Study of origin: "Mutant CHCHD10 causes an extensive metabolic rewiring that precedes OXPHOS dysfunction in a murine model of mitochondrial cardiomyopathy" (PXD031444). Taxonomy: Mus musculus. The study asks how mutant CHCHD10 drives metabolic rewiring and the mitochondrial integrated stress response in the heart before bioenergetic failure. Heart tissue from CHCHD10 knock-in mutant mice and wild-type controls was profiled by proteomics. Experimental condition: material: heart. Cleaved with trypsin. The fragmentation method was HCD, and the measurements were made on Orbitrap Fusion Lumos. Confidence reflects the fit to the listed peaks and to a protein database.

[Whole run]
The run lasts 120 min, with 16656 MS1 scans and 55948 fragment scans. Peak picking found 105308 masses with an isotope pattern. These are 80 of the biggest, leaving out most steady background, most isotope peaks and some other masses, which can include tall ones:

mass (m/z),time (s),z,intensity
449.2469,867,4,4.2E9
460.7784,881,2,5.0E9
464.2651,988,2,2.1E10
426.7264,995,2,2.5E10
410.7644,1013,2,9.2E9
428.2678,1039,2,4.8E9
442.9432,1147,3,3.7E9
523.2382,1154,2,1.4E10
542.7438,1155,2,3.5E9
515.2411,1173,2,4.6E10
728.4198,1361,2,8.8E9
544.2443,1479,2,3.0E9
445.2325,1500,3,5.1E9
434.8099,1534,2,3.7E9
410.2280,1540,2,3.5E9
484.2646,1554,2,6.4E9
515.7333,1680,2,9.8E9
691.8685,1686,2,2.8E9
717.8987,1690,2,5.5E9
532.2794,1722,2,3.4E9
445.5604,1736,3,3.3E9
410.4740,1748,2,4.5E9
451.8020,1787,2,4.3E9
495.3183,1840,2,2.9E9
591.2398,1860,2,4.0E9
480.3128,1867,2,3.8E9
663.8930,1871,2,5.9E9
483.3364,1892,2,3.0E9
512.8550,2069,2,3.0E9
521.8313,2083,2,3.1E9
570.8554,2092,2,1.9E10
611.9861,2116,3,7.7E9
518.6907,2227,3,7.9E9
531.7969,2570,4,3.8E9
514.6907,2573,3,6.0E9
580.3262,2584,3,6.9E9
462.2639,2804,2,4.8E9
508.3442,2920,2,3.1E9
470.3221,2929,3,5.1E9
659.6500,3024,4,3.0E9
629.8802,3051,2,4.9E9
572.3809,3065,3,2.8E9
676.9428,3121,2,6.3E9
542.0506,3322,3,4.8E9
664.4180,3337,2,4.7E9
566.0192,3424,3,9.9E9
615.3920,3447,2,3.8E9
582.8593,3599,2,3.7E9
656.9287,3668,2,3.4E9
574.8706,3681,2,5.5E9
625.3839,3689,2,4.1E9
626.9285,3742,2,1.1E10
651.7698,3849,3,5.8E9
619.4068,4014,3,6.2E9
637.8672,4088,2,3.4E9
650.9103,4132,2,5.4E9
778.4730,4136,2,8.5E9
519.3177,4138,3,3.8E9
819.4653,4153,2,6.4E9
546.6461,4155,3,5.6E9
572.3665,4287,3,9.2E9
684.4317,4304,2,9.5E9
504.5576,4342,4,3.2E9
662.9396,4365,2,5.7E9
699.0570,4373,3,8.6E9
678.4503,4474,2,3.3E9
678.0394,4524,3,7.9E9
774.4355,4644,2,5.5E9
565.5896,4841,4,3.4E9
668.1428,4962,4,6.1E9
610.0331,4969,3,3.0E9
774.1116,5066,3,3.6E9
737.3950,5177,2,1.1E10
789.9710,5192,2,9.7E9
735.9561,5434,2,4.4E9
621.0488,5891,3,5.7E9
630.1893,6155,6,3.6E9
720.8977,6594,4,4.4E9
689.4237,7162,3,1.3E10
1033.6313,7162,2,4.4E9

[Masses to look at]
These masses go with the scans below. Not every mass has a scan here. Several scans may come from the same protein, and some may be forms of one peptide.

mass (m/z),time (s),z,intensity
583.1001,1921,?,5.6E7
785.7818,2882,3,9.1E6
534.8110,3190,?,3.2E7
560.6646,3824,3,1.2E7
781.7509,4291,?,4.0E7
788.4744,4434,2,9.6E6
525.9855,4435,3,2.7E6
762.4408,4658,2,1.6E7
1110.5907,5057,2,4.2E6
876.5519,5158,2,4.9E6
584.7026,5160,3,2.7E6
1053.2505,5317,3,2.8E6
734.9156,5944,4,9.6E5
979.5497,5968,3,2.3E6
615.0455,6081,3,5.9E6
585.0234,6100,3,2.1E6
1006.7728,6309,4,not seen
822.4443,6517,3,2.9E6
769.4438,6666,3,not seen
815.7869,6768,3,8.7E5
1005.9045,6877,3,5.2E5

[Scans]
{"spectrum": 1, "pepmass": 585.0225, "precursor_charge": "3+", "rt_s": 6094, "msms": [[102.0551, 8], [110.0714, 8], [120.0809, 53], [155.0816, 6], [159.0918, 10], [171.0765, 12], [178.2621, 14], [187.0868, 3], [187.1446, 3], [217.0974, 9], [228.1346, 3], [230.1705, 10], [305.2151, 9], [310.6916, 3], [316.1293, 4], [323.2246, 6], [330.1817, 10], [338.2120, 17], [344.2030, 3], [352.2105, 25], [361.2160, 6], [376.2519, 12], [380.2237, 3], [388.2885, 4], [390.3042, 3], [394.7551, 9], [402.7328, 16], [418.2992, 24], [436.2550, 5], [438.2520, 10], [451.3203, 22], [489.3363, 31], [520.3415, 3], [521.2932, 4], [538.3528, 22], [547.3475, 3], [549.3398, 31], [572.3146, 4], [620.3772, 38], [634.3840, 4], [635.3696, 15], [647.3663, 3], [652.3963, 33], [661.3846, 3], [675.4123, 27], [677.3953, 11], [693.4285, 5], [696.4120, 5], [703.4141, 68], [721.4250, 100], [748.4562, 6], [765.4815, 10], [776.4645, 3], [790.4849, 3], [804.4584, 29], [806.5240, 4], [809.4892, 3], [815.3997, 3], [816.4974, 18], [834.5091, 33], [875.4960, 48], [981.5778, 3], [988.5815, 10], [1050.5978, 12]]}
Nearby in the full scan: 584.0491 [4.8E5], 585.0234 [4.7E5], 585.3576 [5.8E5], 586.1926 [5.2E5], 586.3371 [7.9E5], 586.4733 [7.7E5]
Peak annotations: 102.0551 -> Imm-E, 159.0918 -> Imm-W, 305.2151 -> cleaved tag, 376.2519 -> b1, 451.3203 -> y1, 489.3363 -> b2, 520.3415 -> y2-H2O, 538.3528 -> y2, 634.3840 -> y3-H2O, 635.3696 -> y3-NH3, 652.3963 -> y3, 675.4123 -> b3, 748.4562 -> y4-NH3, 765.4815 -> y4, 776.4645 -> a4, 804.4584 -> b4, 875.4960 -> b5, 988.5815 -> b6
Sequence: [TMTpro]-ALWEALLNSK[TMTpro], 99%

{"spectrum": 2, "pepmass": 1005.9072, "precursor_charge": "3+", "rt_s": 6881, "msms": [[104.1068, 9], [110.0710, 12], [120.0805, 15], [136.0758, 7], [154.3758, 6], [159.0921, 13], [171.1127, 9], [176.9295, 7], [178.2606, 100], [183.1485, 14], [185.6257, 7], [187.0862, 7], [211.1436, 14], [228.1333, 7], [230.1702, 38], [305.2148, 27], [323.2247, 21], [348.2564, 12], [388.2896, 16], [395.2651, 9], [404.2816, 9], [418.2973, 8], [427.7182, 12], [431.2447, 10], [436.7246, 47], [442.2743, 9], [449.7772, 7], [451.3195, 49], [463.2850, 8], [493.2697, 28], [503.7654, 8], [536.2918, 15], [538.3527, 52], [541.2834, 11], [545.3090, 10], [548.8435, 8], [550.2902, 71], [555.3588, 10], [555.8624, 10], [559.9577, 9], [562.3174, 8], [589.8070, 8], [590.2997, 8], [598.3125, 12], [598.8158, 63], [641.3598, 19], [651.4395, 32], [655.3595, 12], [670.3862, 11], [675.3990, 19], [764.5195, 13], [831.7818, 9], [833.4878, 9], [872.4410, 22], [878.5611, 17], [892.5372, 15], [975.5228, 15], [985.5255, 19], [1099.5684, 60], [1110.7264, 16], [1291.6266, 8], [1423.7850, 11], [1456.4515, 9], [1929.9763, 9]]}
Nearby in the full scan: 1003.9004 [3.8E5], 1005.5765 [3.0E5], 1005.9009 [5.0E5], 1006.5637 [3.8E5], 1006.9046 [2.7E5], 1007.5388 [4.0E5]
Peak annotations: 110.0710 -> Imm-H, 171.1127 -> internal-AV, 183.1485 -> internal-PL-CO, 211.1436 -> internal-PL, 228.1333 -> internal-LN, 305.2148 -> cleaved tag, 395.2651 -> internal-PLLA, 427.7182 -> b5-H2O^2, 436.7246 -> b5^2, 442.2743 -> b1, 451.3195 -> y1, 493.2697 -> b6^2, 538.3527 -> y2, 541.2834 -> b7-H2O^2, 550.2902 -> b7^2, 555.3588 -> b2, 589.8070 -> b8-H2O^2, 590.2997 -> b8-NH3^2, 598.8158 -> b8^2, 651.4395 -> y3, 655.3595 -> b9^2, 670.3862 -> b3, 764.5195 -> y4, 872.4410 -> b5, 878.5611 -> y5, 985.5255 -> b6, 1099.5684 -> b7, 1423.7850 -> y10
Sequence: [TMTpro]-HLDSDLNPLLAVGNC[Carbamidomethyl]TLNLLSK[TMTpro], 90%

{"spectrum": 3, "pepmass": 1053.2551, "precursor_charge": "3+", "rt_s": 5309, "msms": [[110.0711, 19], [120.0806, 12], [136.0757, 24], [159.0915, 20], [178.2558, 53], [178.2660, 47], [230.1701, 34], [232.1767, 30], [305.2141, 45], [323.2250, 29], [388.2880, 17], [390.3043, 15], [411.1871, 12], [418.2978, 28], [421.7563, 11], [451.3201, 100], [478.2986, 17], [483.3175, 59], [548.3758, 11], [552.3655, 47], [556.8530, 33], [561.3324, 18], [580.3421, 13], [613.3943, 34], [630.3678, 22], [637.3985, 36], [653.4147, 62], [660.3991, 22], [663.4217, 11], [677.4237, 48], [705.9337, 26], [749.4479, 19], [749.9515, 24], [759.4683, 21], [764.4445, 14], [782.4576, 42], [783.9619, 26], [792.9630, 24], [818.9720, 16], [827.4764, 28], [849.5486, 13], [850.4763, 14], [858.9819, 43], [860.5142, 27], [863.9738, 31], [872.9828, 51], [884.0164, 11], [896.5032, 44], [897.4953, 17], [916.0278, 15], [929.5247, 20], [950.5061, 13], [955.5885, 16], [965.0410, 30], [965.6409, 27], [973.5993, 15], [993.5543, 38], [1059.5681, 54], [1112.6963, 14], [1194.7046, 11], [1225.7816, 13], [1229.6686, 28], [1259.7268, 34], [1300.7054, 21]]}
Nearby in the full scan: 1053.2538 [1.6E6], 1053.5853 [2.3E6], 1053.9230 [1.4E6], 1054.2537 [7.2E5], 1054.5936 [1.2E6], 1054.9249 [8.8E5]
Peak annotations: 120.0806 -> Imm-F, 136.0757 -> Imm-Y, 305.2141 -> cleaved tag, 390.3043 -> a1, 418.2978 -> b1, 451.3201 -> y1, 483.3175 -> b3^2, 552.3655 -> y2, 556.8530 -> b4^2, 613.3943 -> b5^2, 653.4147 -> y3, 677.4237 -> b6^2, 705.9337 -> b7^2, 749.4479 -> b8^2, 749.9515 -> b8^2 isotope, 764.4445 -> y4-H2O, 782.4576 -> y4, 783.9619 -> b9-H2O^2, 792.9630 -> b9^2, 863.9738 -> b10-H2O^2, 872.9828 -> b10^2, 896.5032 -> y5, 929.5247 -> b11^2, 965.0410 -> b12^2, 993.5543 -> b13^2, 1059.5681 -> y6, 1112.6963 -> b4, 1225.7816 -> b5, 1229.6686 -> y8, 1300.7054 -> y9
Sequence: [TMTpro]-IK[TMTpro]DFLQGSSC[Carbamidomethyl]IAGIYNETTK[TMTpro], 99%

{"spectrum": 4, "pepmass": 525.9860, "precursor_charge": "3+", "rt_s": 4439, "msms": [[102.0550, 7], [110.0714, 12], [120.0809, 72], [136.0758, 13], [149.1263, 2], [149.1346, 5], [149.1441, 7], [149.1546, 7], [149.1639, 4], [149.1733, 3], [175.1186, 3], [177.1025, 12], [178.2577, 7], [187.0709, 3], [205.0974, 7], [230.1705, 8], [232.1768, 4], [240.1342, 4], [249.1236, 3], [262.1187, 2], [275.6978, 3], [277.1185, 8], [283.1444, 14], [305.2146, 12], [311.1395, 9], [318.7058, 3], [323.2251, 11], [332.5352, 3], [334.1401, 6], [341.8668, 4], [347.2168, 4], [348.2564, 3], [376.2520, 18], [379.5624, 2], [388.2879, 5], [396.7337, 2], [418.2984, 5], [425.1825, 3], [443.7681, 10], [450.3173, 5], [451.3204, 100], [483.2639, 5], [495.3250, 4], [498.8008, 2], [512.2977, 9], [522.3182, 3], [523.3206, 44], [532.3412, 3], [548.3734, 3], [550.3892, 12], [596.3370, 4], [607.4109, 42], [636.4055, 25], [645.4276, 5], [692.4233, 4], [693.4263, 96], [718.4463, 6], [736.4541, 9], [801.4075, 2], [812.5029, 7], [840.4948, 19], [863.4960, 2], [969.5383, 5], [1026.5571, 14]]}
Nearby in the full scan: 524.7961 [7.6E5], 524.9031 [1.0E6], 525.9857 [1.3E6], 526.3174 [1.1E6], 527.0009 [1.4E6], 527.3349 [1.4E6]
Peak annotations: 102.0550 -> Imm-E, 120.0809 -> Imm-F, 177.1025 -> internal-GF-CO, 187.0709 -> internal-EG, 205.0974 -> internal-GF, 249.1236 -> internal-FE-CO, 275.6978 -> y2^2, 277.1185 -> internal-FE, 305.2146 -> cleaved tag, 334.1401 -> internal-GFE, 348.2564 -> a1, 376.2520 -> b1, 451.3204 -> y1, 495.3250 -> a2, 523.3206 -> b2, 550.3892 -> y2, 607.4109 -> y3, 636.4055 -> b3, 693.4263 -> b4, 718.4463 -> y4-H2O, 736.4541 -> y4, 812.5029 -> a5, 840.4948 -> b5, 969.5383 -> b6, 1026.5571 -> b7
Sequence: [TMTpro]-AFIGFEGVK[TMTpro], 99%

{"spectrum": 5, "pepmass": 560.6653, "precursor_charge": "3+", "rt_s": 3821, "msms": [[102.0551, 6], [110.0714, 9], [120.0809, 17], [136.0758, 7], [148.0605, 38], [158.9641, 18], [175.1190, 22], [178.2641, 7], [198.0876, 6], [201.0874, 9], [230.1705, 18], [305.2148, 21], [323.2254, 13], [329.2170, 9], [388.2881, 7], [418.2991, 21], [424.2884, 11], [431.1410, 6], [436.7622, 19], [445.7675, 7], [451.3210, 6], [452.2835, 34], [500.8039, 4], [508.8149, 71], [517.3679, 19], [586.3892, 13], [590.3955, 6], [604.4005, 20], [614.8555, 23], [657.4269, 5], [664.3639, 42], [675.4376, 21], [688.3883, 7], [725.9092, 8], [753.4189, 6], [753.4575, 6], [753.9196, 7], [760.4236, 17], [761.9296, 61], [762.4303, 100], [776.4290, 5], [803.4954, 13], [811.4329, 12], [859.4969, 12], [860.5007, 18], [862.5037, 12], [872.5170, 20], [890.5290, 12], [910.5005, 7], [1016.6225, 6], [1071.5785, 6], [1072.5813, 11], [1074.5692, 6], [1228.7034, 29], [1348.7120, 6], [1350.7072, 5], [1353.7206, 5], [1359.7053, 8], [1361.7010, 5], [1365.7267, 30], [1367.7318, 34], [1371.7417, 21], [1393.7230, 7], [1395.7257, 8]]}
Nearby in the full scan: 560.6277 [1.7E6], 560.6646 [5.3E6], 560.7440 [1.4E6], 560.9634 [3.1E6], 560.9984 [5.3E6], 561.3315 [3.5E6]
Peak annotations: 120.0809 -> Imm-F, 136.0758 -> Imm-Y, 175.1190 -> y1, 305.2148 -> cleaved tag, 424.2884 -> a1, 452.2835 -> b1, 508.8149 -> y5^2, 590.3955 -> y2-NH3, 614.8555 -> y7^2, 664.3639 -> b3, 753.4575 -> y3-NH3, 811.4329 -> b4, 910.5005 -> b5, 1016.6225 -> y5, 1228.7034 -> y7
Sequence: [TMTpro]-FPDFVYK[TMTpro]R, 95%

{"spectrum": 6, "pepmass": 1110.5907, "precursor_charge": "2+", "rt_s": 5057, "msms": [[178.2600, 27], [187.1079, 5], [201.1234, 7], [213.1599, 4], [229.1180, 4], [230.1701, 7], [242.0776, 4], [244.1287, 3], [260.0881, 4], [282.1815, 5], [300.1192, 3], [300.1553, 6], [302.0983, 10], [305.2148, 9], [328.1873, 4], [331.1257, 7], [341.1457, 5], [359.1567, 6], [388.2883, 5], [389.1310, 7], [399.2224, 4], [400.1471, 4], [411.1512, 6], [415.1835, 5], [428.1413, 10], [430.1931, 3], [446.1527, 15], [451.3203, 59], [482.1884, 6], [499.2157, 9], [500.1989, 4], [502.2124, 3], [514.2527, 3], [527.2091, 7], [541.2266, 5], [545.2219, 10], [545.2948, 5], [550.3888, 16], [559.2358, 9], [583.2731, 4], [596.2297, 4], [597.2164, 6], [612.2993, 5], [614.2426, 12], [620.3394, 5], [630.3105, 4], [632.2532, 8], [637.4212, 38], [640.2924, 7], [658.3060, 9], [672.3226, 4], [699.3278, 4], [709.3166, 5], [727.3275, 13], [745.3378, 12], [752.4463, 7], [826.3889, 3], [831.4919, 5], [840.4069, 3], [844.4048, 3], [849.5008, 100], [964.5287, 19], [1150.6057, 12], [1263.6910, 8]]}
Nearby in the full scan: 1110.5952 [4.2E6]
Peak annotations: 187.1079 -> internal-SV, 201.1234 -> b2, 213.1599 -> internal-LV, 229.1180 -> internal-DL, 242.0776 -> internal-GSD-H2O, 244.1287 -> internal-SVG, 260.0881 -> internal-GSD, 282.1815 -> b3-H2O, 300.1192 -> internal-PDS, 300.1553 -> internal-ADL, 302.0983 -> internal-DAD, 305.2148 -> cleaved tag, 328.1873 -> internal-DLV, 331.1257 -> internal-GSDA, 359.1567 -> internal-VGSD, 389.1310 -> internal-SDAD, 399.2224 -> internal-ADLV, 415.1835 -> internal-DADL, 451.3203 -> y1, 550.3888 -> y2, 612.2993 -> b7-H2O, 630.3105 -> b7, 637.4212 -> y3, 727.3275 -> b8-H2O, 745.3378 -> b8, 752.4463 -> y4, 831.4919 -> y5-H2O, 840.4069 -> b9-H2O, 849.5008 -> y5, 964.5287 -> y6, 1150.6057 -> y7, 1263.6910 -> y8
Sequence: ISVGSDADLVIWDPDSVK[TMTpro], 99%

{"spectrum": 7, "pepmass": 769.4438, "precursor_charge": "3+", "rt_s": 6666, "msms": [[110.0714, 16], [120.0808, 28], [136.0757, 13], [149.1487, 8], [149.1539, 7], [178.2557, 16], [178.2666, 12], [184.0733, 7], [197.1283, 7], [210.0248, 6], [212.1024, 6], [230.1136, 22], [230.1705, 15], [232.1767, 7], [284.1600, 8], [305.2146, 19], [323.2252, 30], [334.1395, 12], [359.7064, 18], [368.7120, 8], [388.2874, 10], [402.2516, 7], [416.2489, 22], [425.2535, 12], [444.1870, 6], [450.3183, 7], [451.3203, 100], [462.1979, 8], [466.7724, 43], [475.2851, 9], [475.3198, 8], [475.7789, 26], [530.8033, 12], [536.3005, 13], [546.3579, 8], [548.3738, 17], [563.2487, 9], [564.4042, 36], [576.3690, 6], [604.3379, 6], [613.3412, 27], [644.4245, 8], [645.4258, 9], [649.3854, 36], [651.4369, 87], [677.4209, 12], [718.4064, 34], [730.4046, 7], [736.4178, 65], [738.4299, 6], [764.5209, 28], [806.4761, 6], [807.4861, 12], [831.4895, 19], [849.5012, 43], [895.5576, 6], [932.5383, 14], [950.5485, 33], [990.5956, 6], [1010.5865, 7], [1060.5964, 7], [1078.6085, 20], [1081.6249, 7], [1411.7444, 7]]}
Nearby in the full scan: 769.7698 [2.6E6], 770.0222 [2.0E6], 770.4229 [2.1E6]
Peak annotations: 120.0808 -> Imm-F, 212.1024 -> internal-TQ-H2O, 230.1136 -> internal-TQ, 305.2146 -> cleaved tag, 334.1395 -> internal-FAD, 451.3203 -> y1, 462.1979 -> internal-QFAD, 536.3005 -> b3, 564.4042 -> y2, 649.3854 -> b4, 651.4369 -> y3, 718.4064 -> b5-H2O, 736.4178 -> b5, 764.5209 -> y4, 831.4895 -> b6-H2O, 849.5012 -> b6, 895.5576 -> y5, 932.5383 -> b7-H2O, 950.5485 -> b7, 1010.5865 -> y6, 1060.5964 -> b8-H2O, 1078.6085 -> b8, 1081.6249 -> y7, 1411.7444 -> b11
Sequence: [TMTpro]-SGSLSLTQFADMISLK[TMTpro], 90%

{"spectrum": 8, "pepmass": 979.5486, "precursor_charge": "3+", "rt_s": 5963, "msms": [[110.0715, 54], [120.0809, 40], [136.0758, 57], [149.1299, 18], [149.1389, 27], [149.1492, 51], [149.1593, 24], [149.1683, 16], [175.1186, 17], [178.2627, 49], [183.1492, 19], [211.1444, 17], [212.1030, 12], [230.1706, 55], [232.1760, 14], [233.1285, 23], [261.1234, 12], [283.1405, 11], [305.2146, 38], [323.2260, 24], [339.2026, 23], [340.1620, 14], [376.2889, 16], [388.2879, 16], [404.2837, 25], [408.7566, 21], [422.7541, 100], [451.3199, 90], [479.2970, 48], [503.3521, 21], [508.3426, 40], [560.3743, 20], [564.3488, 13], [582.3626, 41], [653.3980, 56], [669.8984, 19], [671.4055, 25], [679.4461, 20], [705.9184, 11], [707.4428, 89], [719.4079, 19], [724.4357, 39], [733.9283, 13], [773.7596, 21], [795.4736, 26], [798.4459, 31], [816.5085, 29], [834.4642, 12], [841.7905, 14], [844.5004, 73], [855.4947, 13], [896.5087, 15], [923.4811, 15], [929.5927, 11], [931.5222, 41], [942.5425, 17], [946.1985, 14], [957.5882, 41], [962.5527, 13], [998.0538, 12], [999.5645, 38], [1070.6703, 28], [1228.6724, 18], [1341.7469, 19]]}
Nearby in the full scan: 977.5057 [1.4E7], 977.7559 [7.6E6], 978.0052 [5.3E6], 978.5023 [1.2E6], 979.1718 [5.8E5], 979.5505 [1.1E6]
Peak annotations: 110.0715 -> Imm-H, 120.0809 -> Imm-F, 212.1030 -> internal-PN, 283.1405 -> internal-PNA, 305.2146 -> cleaved tag, 340.1620 -> internal-GPNA, 376.2889 -> a1, 404.2837 -> b1, 422.7541 -> b5^2, 451.3199 -> y1, 479.2970 -> b6^2, 503.3521 -> b2, 560.3743 -> b3, 564.3488 -> b8^2, 582.3626 -> y2, 653.3980 -> y3, 669.8984 -> b10^2, 679.4461 -> a4, 707.4428 -> b4, 724.4357 -> y4, 733.9283 -> b12^2, 795.4736 -> y5, 798.4459 -> b13^2, 816.5085 -> a5, 844.5004 -> b5, 896.5087 -> b15-H2O^2, 929.5927 -> a6, 942.5425 -> y6, 957.5882 -> b6, 998.0538 -> b17^2, 999.5645 -> y7, 1070.6703 -> b7, 1228.6724 -> y9, 1341.7469 -> y10
Sequence: [TMTpro]-VVGFHLLGPNAGEITQGFAAAMK[TMTpro], 99%

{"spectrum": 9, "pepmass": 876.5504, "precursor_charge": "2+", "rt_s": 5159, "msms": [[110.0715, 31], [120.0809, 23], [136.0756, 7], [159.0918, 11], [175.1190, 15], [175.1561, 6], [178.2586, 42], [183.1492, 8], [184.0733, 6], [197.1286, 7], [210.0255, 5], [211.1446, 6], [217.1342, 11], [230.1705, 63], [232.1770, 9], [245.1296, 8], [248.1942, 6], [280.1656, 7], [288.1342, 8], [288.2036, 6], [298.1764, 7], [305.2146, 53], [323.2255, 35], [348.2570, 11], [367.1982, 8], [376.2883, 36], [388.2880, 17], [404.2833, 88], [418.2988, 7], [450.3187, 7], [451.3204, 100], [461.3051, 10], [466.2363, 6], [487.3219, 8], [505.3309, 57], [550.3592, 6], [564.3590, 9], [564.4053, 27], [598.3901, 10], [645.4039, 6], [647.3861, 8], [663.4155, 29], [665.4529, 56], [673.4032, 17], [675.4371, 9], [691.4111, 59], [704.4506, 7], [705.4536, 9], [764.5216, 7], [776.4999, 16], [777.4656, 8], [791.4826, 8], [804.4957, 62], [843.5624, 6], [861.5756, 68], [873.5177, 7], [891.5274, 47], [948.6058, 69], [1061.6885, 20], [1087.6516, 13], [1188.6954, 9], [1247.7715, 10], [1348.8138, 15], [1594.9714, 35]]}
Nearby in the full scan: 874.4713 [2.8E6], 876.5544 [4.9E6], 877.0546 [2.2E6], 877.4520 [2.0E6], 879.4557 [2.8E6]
Peak annotations: 159.0918 -> Imm-W, 197.1286 -> internal-PV, 280.1656 -> internal-ISP-H2O, 288.1342 -> internal-TW, 298.1764 -> internal-ISP, 305.2146 -> cleaved tag, 376.2883 -> a1, 404.2833 -> b1, 451.3204 -> y1, 487.3219 -> b2-H2O, 505.3309 -> b2, 564.4053 -> y2, 663.4155 -> a3, 665.4529 -> y3, 673.4032 -> b3-H2O, 691.4111 -> b3, 764.5216 -> y4, 776.4999 -> a4, 804.4957 -> b4, 843.5624 -> y5-H2O, 861.5756 -> y5, 873.5177 -> b5-H2O, 891.5274 -> b5, 948.6058 -> y6, 1061.6885 -> y7, 1087.6516 -> b7, 1188.6954 -> b8, 1247.7715 -> y8, 1348.8138 -> y9
Sequence: [TMTpro]-VTWISPVTLK[TMTpro], 99%

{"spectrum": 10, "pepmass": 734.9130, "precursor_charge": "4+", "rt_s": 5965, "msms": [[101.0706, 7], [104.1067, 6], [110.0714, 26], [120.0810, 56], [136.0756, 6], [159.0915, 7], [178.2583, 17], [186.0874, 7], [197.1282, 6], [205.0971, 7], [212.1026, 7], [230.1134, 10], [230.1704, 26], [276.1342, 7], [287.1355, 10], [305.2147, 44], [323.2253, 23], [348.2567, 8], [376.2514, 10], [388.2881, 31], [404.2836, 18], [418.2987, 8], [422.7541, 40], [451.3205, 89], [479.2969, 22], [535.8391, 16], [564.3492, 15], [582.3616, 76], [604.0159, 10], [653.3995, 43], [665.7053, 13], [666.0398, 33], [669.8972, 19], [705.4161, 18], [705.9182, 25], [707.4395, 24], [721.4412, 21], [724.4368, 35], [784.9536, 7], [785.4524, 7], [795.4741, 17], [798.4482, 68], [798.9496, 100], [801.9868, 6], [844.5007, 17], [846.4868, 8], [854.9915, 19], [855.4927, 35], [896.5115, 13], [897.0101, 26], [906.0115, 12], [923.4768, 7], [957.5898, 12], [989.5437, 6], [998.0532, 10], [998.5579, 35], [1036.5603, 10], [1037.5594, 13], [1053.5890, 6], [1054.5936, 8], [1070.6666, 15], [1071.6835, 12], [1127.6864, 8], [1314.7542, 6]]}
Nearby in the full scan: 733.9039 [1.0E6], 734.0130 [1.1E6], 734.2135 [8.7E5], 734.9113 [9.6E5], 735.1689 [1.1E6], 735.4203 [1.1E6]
Same neutral mass as scan 8, in a different charge state and at about the same time. The peaks in common include that scan's b10^2, b13^2, b17^2, y1, y2, y3, y4 and y5.
Peak annotations: 101.0706 -> Imm-Q, 110.0714 -> Imm-H, 120.0810 -> Imm-F, 186.0874 -> internal-NA, 205.0971 -> internal-GF, 212.1026 -> internal-PN, 230.1134 -> internal-TQ, 276.1342 -> internal-GFA, 287.1355 -> internal-TQG, 305.2147 -> cleaved tag, 404.2836 -> b1, 422.7541 -> b5^2, 451.3205 -> y1, 479.2969 -> b6^2, 535.8391 -> b7^2, 564.3492 -> b8^2, 582.3616 -> y2, 653.3995 -> y3, 669.8972 -> b10^2, 705.4161 -> b11^2, 705.9182 -> b11^2 isotope, 707.4395 -> b4, 724.4368 -> y4, 795.4741 -> y5, 798.4482 -> b13^2, 798.9496 -> b13^2 isotope, 844.5007 -> b5, 854.9915 -> b14^2, 855.4927 -> b14^2 isotope, 896.5115 -> b15-H2O^2, 897.0101 -> b15-H2O^2 isotope, 957.5898 -> b6, 989.5437 -> b17-NH3^2, 998.0532 -> b17^2, 1070.6666 -> b7, 1127.6864 -> b8
Sequence: [TMTpro]-VVGFHLLGPNAGEITQGFAAAMK[TMTpro], 99%

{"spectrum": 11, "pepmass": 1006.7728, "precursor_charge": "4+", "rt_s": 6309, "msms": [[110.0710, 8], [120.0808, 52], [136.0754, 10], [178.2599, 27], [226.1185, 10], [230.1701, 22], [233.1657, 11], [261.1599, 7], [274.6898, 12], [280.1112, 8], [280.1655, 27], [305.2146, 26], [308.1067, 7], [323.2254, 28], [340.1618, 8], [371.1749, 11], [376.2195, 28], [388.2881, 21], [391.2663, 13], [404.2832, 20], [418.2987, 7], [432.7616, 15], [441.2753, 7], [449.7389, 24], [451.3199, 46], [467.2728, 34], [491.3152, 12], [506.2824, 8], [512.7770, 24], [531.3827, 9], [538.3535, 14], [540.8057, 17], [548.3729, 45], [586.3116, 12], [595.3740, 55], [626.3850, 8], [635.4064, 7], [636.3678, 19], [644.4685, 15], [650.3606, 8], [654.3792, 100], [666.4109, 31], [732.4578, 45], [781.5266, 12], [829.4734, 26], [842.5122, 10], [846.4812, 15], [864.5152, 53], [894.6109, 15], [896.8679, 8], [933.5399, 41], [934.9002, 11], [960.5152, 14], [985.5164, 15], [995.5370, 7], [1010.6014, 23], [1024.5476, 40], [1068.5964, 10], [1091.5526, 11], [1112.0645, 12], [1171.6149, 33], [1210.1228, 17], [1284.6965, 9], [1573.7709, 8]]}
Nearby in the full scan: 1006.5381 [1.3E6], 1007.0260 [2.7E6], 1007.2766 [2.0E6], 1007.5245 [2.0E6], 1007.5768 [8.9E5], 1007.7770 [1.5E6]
Peak annotations: 120.0808 -> Imm-F, 136.0754 -> Imm-Y, 233.1657 -> internal-FI-CO, 261.1599 -> internal-FI, 280.1112 -> internal-C[Carbamidomethyl]F-CO, 305.2146 -> cleaved tag, 308.1067 -> internal-C[Carbamidomethyl]F, 371.1749 -> internal-PLC[Carbamidomethyl], 404.2832 -> b1, 451.3199 -> y1, 491.3152 -> b2, 538.3535 -> y2, 595.3740 -> y3, 626.3850 -> a3, 636.3678 -> b3-H2O, 650.3606 -> internal-GC[Carbamidomethyl]K[TMTpro], 654.3792 -> b3, 666.4109 -> y4, 829.4734 -> y5, 846.4812 -> internal-PVGC[Carbamidomethyl]K[TMTpro], 864.5152 -> b5, 960.5152 -> y6, 1024.5476 -> b6, 1091.5526 -> y7, 1112.0645 -> y14^2, 1171.6149 -> b7, 1210.1228 -> y16^2, 1284.6965 -> b8, 1573.7709 -> y11
Sequence: [TMTpro]-VSYPLC[Carbamidomethyl]FIFSSPVGC[Carbamidomethyl]K[TMTpro]PEQQMMYAGSK[TMTpro], 99%

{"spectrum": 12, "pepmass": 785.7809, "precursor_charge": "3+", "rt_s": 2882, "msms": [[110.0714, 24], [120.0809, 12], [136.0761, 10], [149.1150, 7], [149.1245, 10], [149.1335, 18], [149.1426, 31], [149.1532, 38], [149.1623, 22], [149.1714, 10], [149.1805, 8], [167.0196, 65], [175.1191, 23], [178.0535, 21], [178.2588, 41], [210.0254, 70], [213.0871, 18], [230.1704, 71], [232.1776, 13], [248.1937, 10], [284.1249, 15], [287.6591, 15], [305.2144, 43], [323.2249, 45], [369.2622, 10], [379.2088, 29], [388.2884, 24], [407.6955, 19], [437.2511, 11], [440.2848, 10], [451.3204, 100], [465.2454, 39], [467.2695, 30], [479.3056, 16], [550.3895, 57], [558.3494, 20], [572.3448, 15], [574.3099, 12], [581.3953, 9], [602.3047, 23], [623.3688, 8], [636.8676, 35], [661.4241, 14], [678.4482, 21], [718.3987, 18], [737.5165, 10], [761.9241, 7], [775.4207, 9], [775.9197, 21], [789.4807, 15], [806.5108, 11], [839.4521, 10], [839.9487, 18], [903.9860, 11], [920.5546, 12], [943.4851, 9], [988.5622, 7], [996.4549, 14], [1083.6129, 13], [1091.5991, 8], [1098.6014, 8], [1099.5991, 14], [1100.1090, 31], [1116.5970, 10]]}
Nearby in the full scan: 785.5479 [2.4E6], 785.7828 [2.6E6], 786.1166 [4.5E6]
Peak annotations: 136.0761 -> Imm-Y, 305.2144 -> cleaved tag, 369.2622 -> b1^2, 451.3204 -> y1, 479.3056 -> b3^2, 550.3895 -> y2, 572.3448 -> b4^2, 636.8676 -> b5^2, 661.4241 -> y3-NH3, 678.4482 -> y3, 718.3987 -> b6^2, 737.5165 -> b1, 775.4207 -> b7^2, 789.4807 -> y4-NH3, 806.5108 -> y4, 839.4521 -> b8^2, 839.9487 -> b8^2 isotope, 920.5546 -> y5, 1083.6129 -> y6
Sequence: [TMTpro]-K[TMTpro]YGWEYNQQVK[TMTpro], 99%

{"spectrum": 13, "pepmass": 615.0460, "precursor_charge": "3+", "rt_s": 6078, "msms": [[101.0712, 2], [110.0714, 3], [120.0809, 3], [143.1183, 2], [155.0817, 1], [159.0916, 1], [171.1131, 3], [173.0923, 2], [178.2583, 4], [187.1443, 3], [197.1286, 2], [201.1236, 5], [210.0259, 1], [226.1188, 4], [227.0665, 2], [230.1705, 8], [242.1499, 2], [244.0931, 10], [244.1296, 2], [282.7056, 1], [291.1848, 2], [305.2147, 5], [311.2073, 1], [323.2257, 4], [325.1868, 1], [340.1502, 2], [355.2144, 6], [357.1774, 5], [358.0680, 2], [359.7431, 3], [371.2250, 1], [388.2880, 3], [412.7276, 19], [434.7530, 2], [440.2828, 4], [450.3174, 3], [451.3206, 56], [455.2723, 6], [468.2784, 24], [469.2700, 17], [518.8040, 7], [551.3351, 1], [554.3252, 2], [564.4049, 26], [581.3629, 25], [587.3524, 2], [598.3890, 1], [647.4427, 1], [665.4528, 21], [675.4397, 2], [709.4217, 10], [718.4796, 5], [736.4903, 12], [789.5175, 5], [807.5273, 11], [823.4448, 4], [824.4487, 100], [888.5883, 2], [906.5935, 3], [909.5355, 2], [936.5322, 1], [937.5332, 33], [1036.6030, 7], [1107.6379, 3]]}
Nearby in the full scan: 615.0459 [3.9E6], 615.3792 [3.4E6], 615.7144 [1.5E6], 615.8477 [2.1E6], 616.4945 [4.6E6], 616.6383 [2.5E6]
Peak annotations: 101.0712 -> Imm-Q, 143.1183 -> internal-VA-CO, 155.0817 -> internal-AT-H2O, 171.1131 -> internal-VA, 173.0923 -> internal-AT, 226.1188 -> internal-AAT-H2O, 242.1499 -> internal-IQ, 244.0931 -> internal-QD, 244.1296 -> internal-AAT, 282.7056 -> y2^2, 305.2147 -> cleaved tag, 357.1774 -> internal-IQD, 359.7431 -> y4-H2O^2, 440.2828 -> a1, 451.3206 -> y1, 468.2784 -> b1, 564.4049 -> y2, 581.3629 -> b2, 647.4427 -> y3-H2O, 665.4528 -> y3, 709.4217 -> b3, 718.4796 -> y4-H2O, 736.4903 -> y4, 789.5175 -> y5-H2O, 807.5273 -> y5, 824.4487 -> b4, 888.5883 -> y6-H2O, 906.5935 -> y6, 909.5355 -> a5, 937.5332 -> b5, 1036.6030 -> b6, 1107.6379 -> b7
Sequence: [TMTpro]-YIQDIVAATLK[TMTpro], 99%

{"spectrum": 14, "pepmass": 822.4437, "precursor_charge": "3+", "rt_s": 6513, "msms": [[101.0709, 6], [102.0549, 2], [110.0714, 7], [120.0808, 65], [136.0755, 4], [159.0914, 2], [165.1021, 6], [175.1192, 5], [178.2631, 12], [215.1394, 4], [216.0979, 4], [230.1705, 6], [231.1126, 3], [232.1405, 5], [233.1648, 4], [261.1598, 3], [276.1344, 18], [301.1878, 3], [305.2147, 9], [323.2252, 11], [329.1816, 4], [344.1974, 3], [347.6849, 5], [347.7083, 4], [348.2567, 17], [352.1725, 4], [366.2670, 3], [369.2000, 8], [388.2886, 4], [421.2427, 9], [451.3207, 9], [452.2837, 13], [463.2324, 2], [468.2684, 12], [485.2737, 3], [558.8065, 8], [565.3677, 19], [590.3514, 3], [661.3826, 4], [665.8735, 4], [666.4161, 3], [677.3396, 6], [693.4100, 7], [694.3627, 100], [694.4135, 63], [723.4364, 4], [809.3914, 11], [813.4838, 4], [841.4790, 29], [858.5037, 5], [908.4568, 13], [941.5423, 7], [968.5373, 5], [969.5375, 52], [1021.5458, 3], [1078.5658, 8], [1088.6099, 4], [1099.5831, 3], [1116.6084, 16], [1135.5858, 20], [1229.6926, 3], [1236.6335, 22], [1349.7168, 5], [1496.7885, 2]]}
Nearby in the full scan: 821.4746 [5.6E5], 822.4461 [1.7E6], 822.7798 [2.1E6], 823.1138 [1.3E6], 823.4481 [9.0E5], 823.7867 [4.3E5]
Peak annotations: 101.0709 -> Imm-Q, 102.0549 -> Imm-E, 110.0714 -> Imm-H, 120.0808 -> Imm-F, 175.1192 -> y1, 215.1394 -> internal-LT, 216.0979 -> internal-TGG, 232.1405 -> y2, 233.1648 -> internal-FL-CO, 261.1598 -> internal-FL, 276.1344 -> internal-FQ, 305.2147 -> cleaved tag, 329.1816 -> internal-LTGG, 347.6849 -> y6^2, 352.1725 -> y3-NH3, 369.2000 -> y3, 452.2837 -> b1, 463.2324 -> internal-PEVH, 468.2684 -> y4, 565.3677 -> b2, 666.4161 -> a3, 677.3396 -> y6-NH3, 694.3627 -> y6, 694.4135 -> b3, 809.3914 -> y7, 813.4838 -> a4, 841.4790 -> b4, 908.4568 -> y8, 941.5423 -> a5, 969.5375 -> b5, 1021.5458 -> y9, 1078.5658 -> y10, 1088.6099 -> a6, 1099.5831 -> b6-NH3, 1116.6084 -> b6, 1135.5858 -> y11, 1229.6926 -> b7, 1236.6335 -> y12, 1349.7168 -> y13, 1496.7885 -> y14
Sequence: [TMTpro]-FLEFQFLTGGLVDPEVHGR, 99%

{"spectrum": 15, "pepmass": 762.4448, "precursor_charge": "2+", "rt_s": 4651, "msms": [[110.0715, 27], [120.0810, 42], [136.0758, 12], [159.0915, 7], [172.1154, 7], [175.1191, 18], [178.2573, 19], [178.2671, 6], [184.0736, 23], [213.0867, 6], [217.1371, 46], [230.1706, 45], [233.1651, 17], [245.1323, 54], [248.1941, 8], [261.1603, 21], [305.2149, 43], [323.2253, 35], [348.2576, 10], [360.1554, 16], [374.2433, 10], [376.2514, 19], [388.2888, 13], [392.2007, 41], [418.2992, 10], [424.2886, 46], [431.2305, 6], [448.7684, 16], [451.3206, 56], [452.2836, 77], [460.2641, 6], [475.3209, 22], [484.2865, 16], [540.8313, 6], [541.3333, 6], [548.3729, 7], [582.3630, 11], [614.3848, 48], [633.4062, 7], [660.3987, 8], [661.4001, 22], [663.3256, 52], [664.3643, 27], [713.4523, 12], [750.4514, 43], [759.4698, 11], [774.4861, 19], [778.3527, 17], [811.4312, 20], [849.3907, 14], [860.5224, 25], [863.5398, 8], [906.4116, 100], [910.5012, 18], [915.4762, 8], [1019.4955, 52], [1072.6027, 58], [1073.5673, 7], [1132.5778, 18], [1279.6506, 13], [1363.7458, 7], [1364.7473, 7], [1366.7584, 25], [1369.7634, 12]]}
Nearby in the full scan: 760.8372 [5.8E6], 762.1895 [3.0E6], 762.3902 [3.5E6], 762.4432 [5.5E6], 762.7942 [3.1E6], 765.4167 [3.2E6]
Compared with scan 5, the neutral mass is about 156.10 Da lighter. Recurring here: that scan's b1, b3, b4 and b5. Moved by the same mass: scan 5's y5 to 860.5224 (y4 here), y7 to 1072.6027 (y6 here).
Peak annotations: 120.0810 -> Imm-F, 136.0758 -> Imm-Y, 305.2149 -> cleaved tag, 360.1554 -> internal-PDF, 424.2886 -> a1, 451.3206 -> y1, 452.2836 -> b1, 614.3848 -> y2, 664.3643 -> b3, 713.4523 -> y3, 811.4312 -> b4, 860.5224 -> y4, 910.5012 -> b5, 1072.6027 -> y6, 1073.5673 -> b6
Sequence: [TMTpro]-FPDFVYK[TMTpro], 98%

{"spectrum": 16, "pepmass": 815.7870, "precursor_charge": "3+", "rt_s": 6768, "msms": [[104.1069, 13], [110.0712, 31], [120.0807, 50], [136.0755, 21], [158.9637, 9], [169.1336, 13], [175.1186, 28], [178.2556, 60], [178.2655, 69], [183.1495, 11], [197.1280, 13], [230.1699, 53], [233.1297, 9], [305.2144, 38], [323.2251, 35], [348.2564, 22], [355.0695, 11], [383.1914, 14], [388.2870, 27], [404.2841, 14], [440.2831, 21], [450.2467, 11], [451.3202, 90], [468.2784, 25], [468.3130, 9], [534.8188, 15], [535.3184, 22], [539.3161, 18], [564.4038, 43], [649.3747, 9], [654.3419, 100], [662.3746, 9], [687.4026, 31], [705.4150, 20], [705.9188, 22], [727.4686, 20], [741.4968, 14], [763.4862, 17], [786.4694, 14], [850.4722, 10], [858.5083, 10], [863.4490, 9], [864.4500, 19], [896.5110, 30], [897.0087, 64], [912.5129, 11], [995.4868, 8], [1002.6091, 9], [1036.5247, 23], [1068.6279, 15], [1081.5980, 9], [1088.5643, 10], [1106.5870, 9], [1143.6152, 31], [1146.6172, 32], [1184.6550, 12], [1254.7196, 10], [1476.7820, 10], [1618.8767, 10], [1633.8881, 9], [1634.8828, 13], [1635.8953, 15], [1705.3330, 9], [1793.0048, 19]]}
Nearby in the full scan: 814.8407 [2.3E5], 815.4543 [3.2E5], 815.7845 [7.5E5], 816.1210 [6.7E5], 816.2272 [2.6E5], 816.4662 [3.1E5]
Peak annotations: 120.0807 -> Imm-F, 136.0755 -> Imm-Y, 175.1186 -> y1, 305.2144 -> cleaved tag, 383.1914 -> internal-ADPV, 440.2831 -> a1, 450.2467 -> y4, 468.2784 -> b1, 534.8188 -> y6^2, 539.3161 -> b2, 654.3419 -> b3, 705.4150 -> y9^2, 705.9188 -> y9^2 isotope, 850.4722 -> b5, 896.5110 -> y13^2, 897.0087 -> b11-NH3^2, 1036.5247 -> b7, 1068.6279 -> y6, 1793.0048 -> b11-NH3
Sequence: [TMTpro]-YADPVADLLDK[TMTpro]WGAFR, 99%

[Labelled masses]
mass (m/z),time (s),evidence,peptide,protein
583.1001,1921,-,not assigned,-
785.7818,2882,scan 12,[TMTpro]-K[TMTpro]YGWEYNQQVK[TMTpro],Txnrd3
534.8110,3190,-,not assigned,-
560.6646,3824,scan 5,[TMTpro]-FPDFVYK[TMTpro]R,Dpysl2 (or a close relative)
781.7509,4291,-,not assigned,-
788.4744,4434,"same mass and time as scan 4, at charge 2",[TMTpro]-AFIGFEGVK[TMTpro],Dsp
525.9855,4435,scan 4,[TMTpro]-AFIGFEGVK[TMTpro],Dsp
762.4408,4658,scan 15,[TMTpro]-FPDFVYK[TMTpro],Dpysl2 (or a close relative)
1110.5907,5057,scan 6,ISVGSDADLVIWDPDSVK[TMTpro],Dpysl2
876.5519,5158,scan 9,[TMTpro]-VTWISPVTLK[TMTpro],Aox1
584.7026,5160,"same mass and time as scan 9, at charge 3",[TMTpro]-VTWISPVTLK[TMTpro],Aox1
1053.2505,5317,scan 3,[TMTpro]-IK[TMTpro]DFLQGSSC[Carbamidomethyl]IAGIYNETTK[TMTpro],Dsp
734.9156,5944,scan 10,[TMTpro]-VVGFHLLGPNAGEITQGFAAAMK[TMTpro],Txnrd3
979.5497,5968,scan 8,[TMTpro]-VVGFHLLGPNAGEITQGFAAAMK[TMTpro],Txnrd3
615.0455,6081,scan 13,[TMTpro]-YIQDIVAATLK[TMTpro],Aox1
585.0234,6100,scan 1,[TMTpro]-ALWEALLNSK[TMTpro],Scfd2
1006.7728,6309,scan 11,[TMTpro]-VSYPLC[Carbamidomethyl]FIFSSPVGC[Carbamidomethyl]K[TMTpro]PEQQMMYAGSK[TMTpro],Gmfb (or a close relative)
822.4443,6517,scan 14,[TMTpro]-FLEFQFLTGGLVDPEVHGR,Dsp
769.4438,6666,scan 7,[TMTpro]-SGSLSLTQFADMISLK[TMTpro],Dsp
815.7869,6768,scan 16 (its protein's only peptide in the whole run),[TMTpro]-YADPVADLLDK[TMTpro]WGAFR,Ctdsp1 (rests on one peptide)
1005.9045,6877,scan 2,[TMTpro]-HLDSDLNPLLAVGNC[Carbamidomethyl]TLNLLSK[TMTpro],Aox1

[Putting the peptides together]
- Scans 2, 9 and 13: 3 peptides of Aldehyde oxidase 1 (Aox1, O54754). These scans cover residues 240-249, 362-383 and 775-785 of its 1333 residues.
- Scans 3, 4, 7 and 14: 4 peptides of Desmoplakin (Dsp, E9Q557). These scans cover residues 2262-2281, 2561-2576, 2706-2714 and 2738-2756 of its 2883 residues.
- Scans 5, 6 and 15: 3 peptides of Dihydropyrimidinase-related protein 2 (Dpysl2, O08553). These scans cover residues 401-418 and 474-481 of its 572 residues. 2 of the peptides could also come from a close relative.
- Scans 8, 10 and 12: 2 peptides of Thioredoxin reductase 3 (Txnrd3, Q99MD6). These scans cover residues 238-248 and 588-610 of its 652 residues.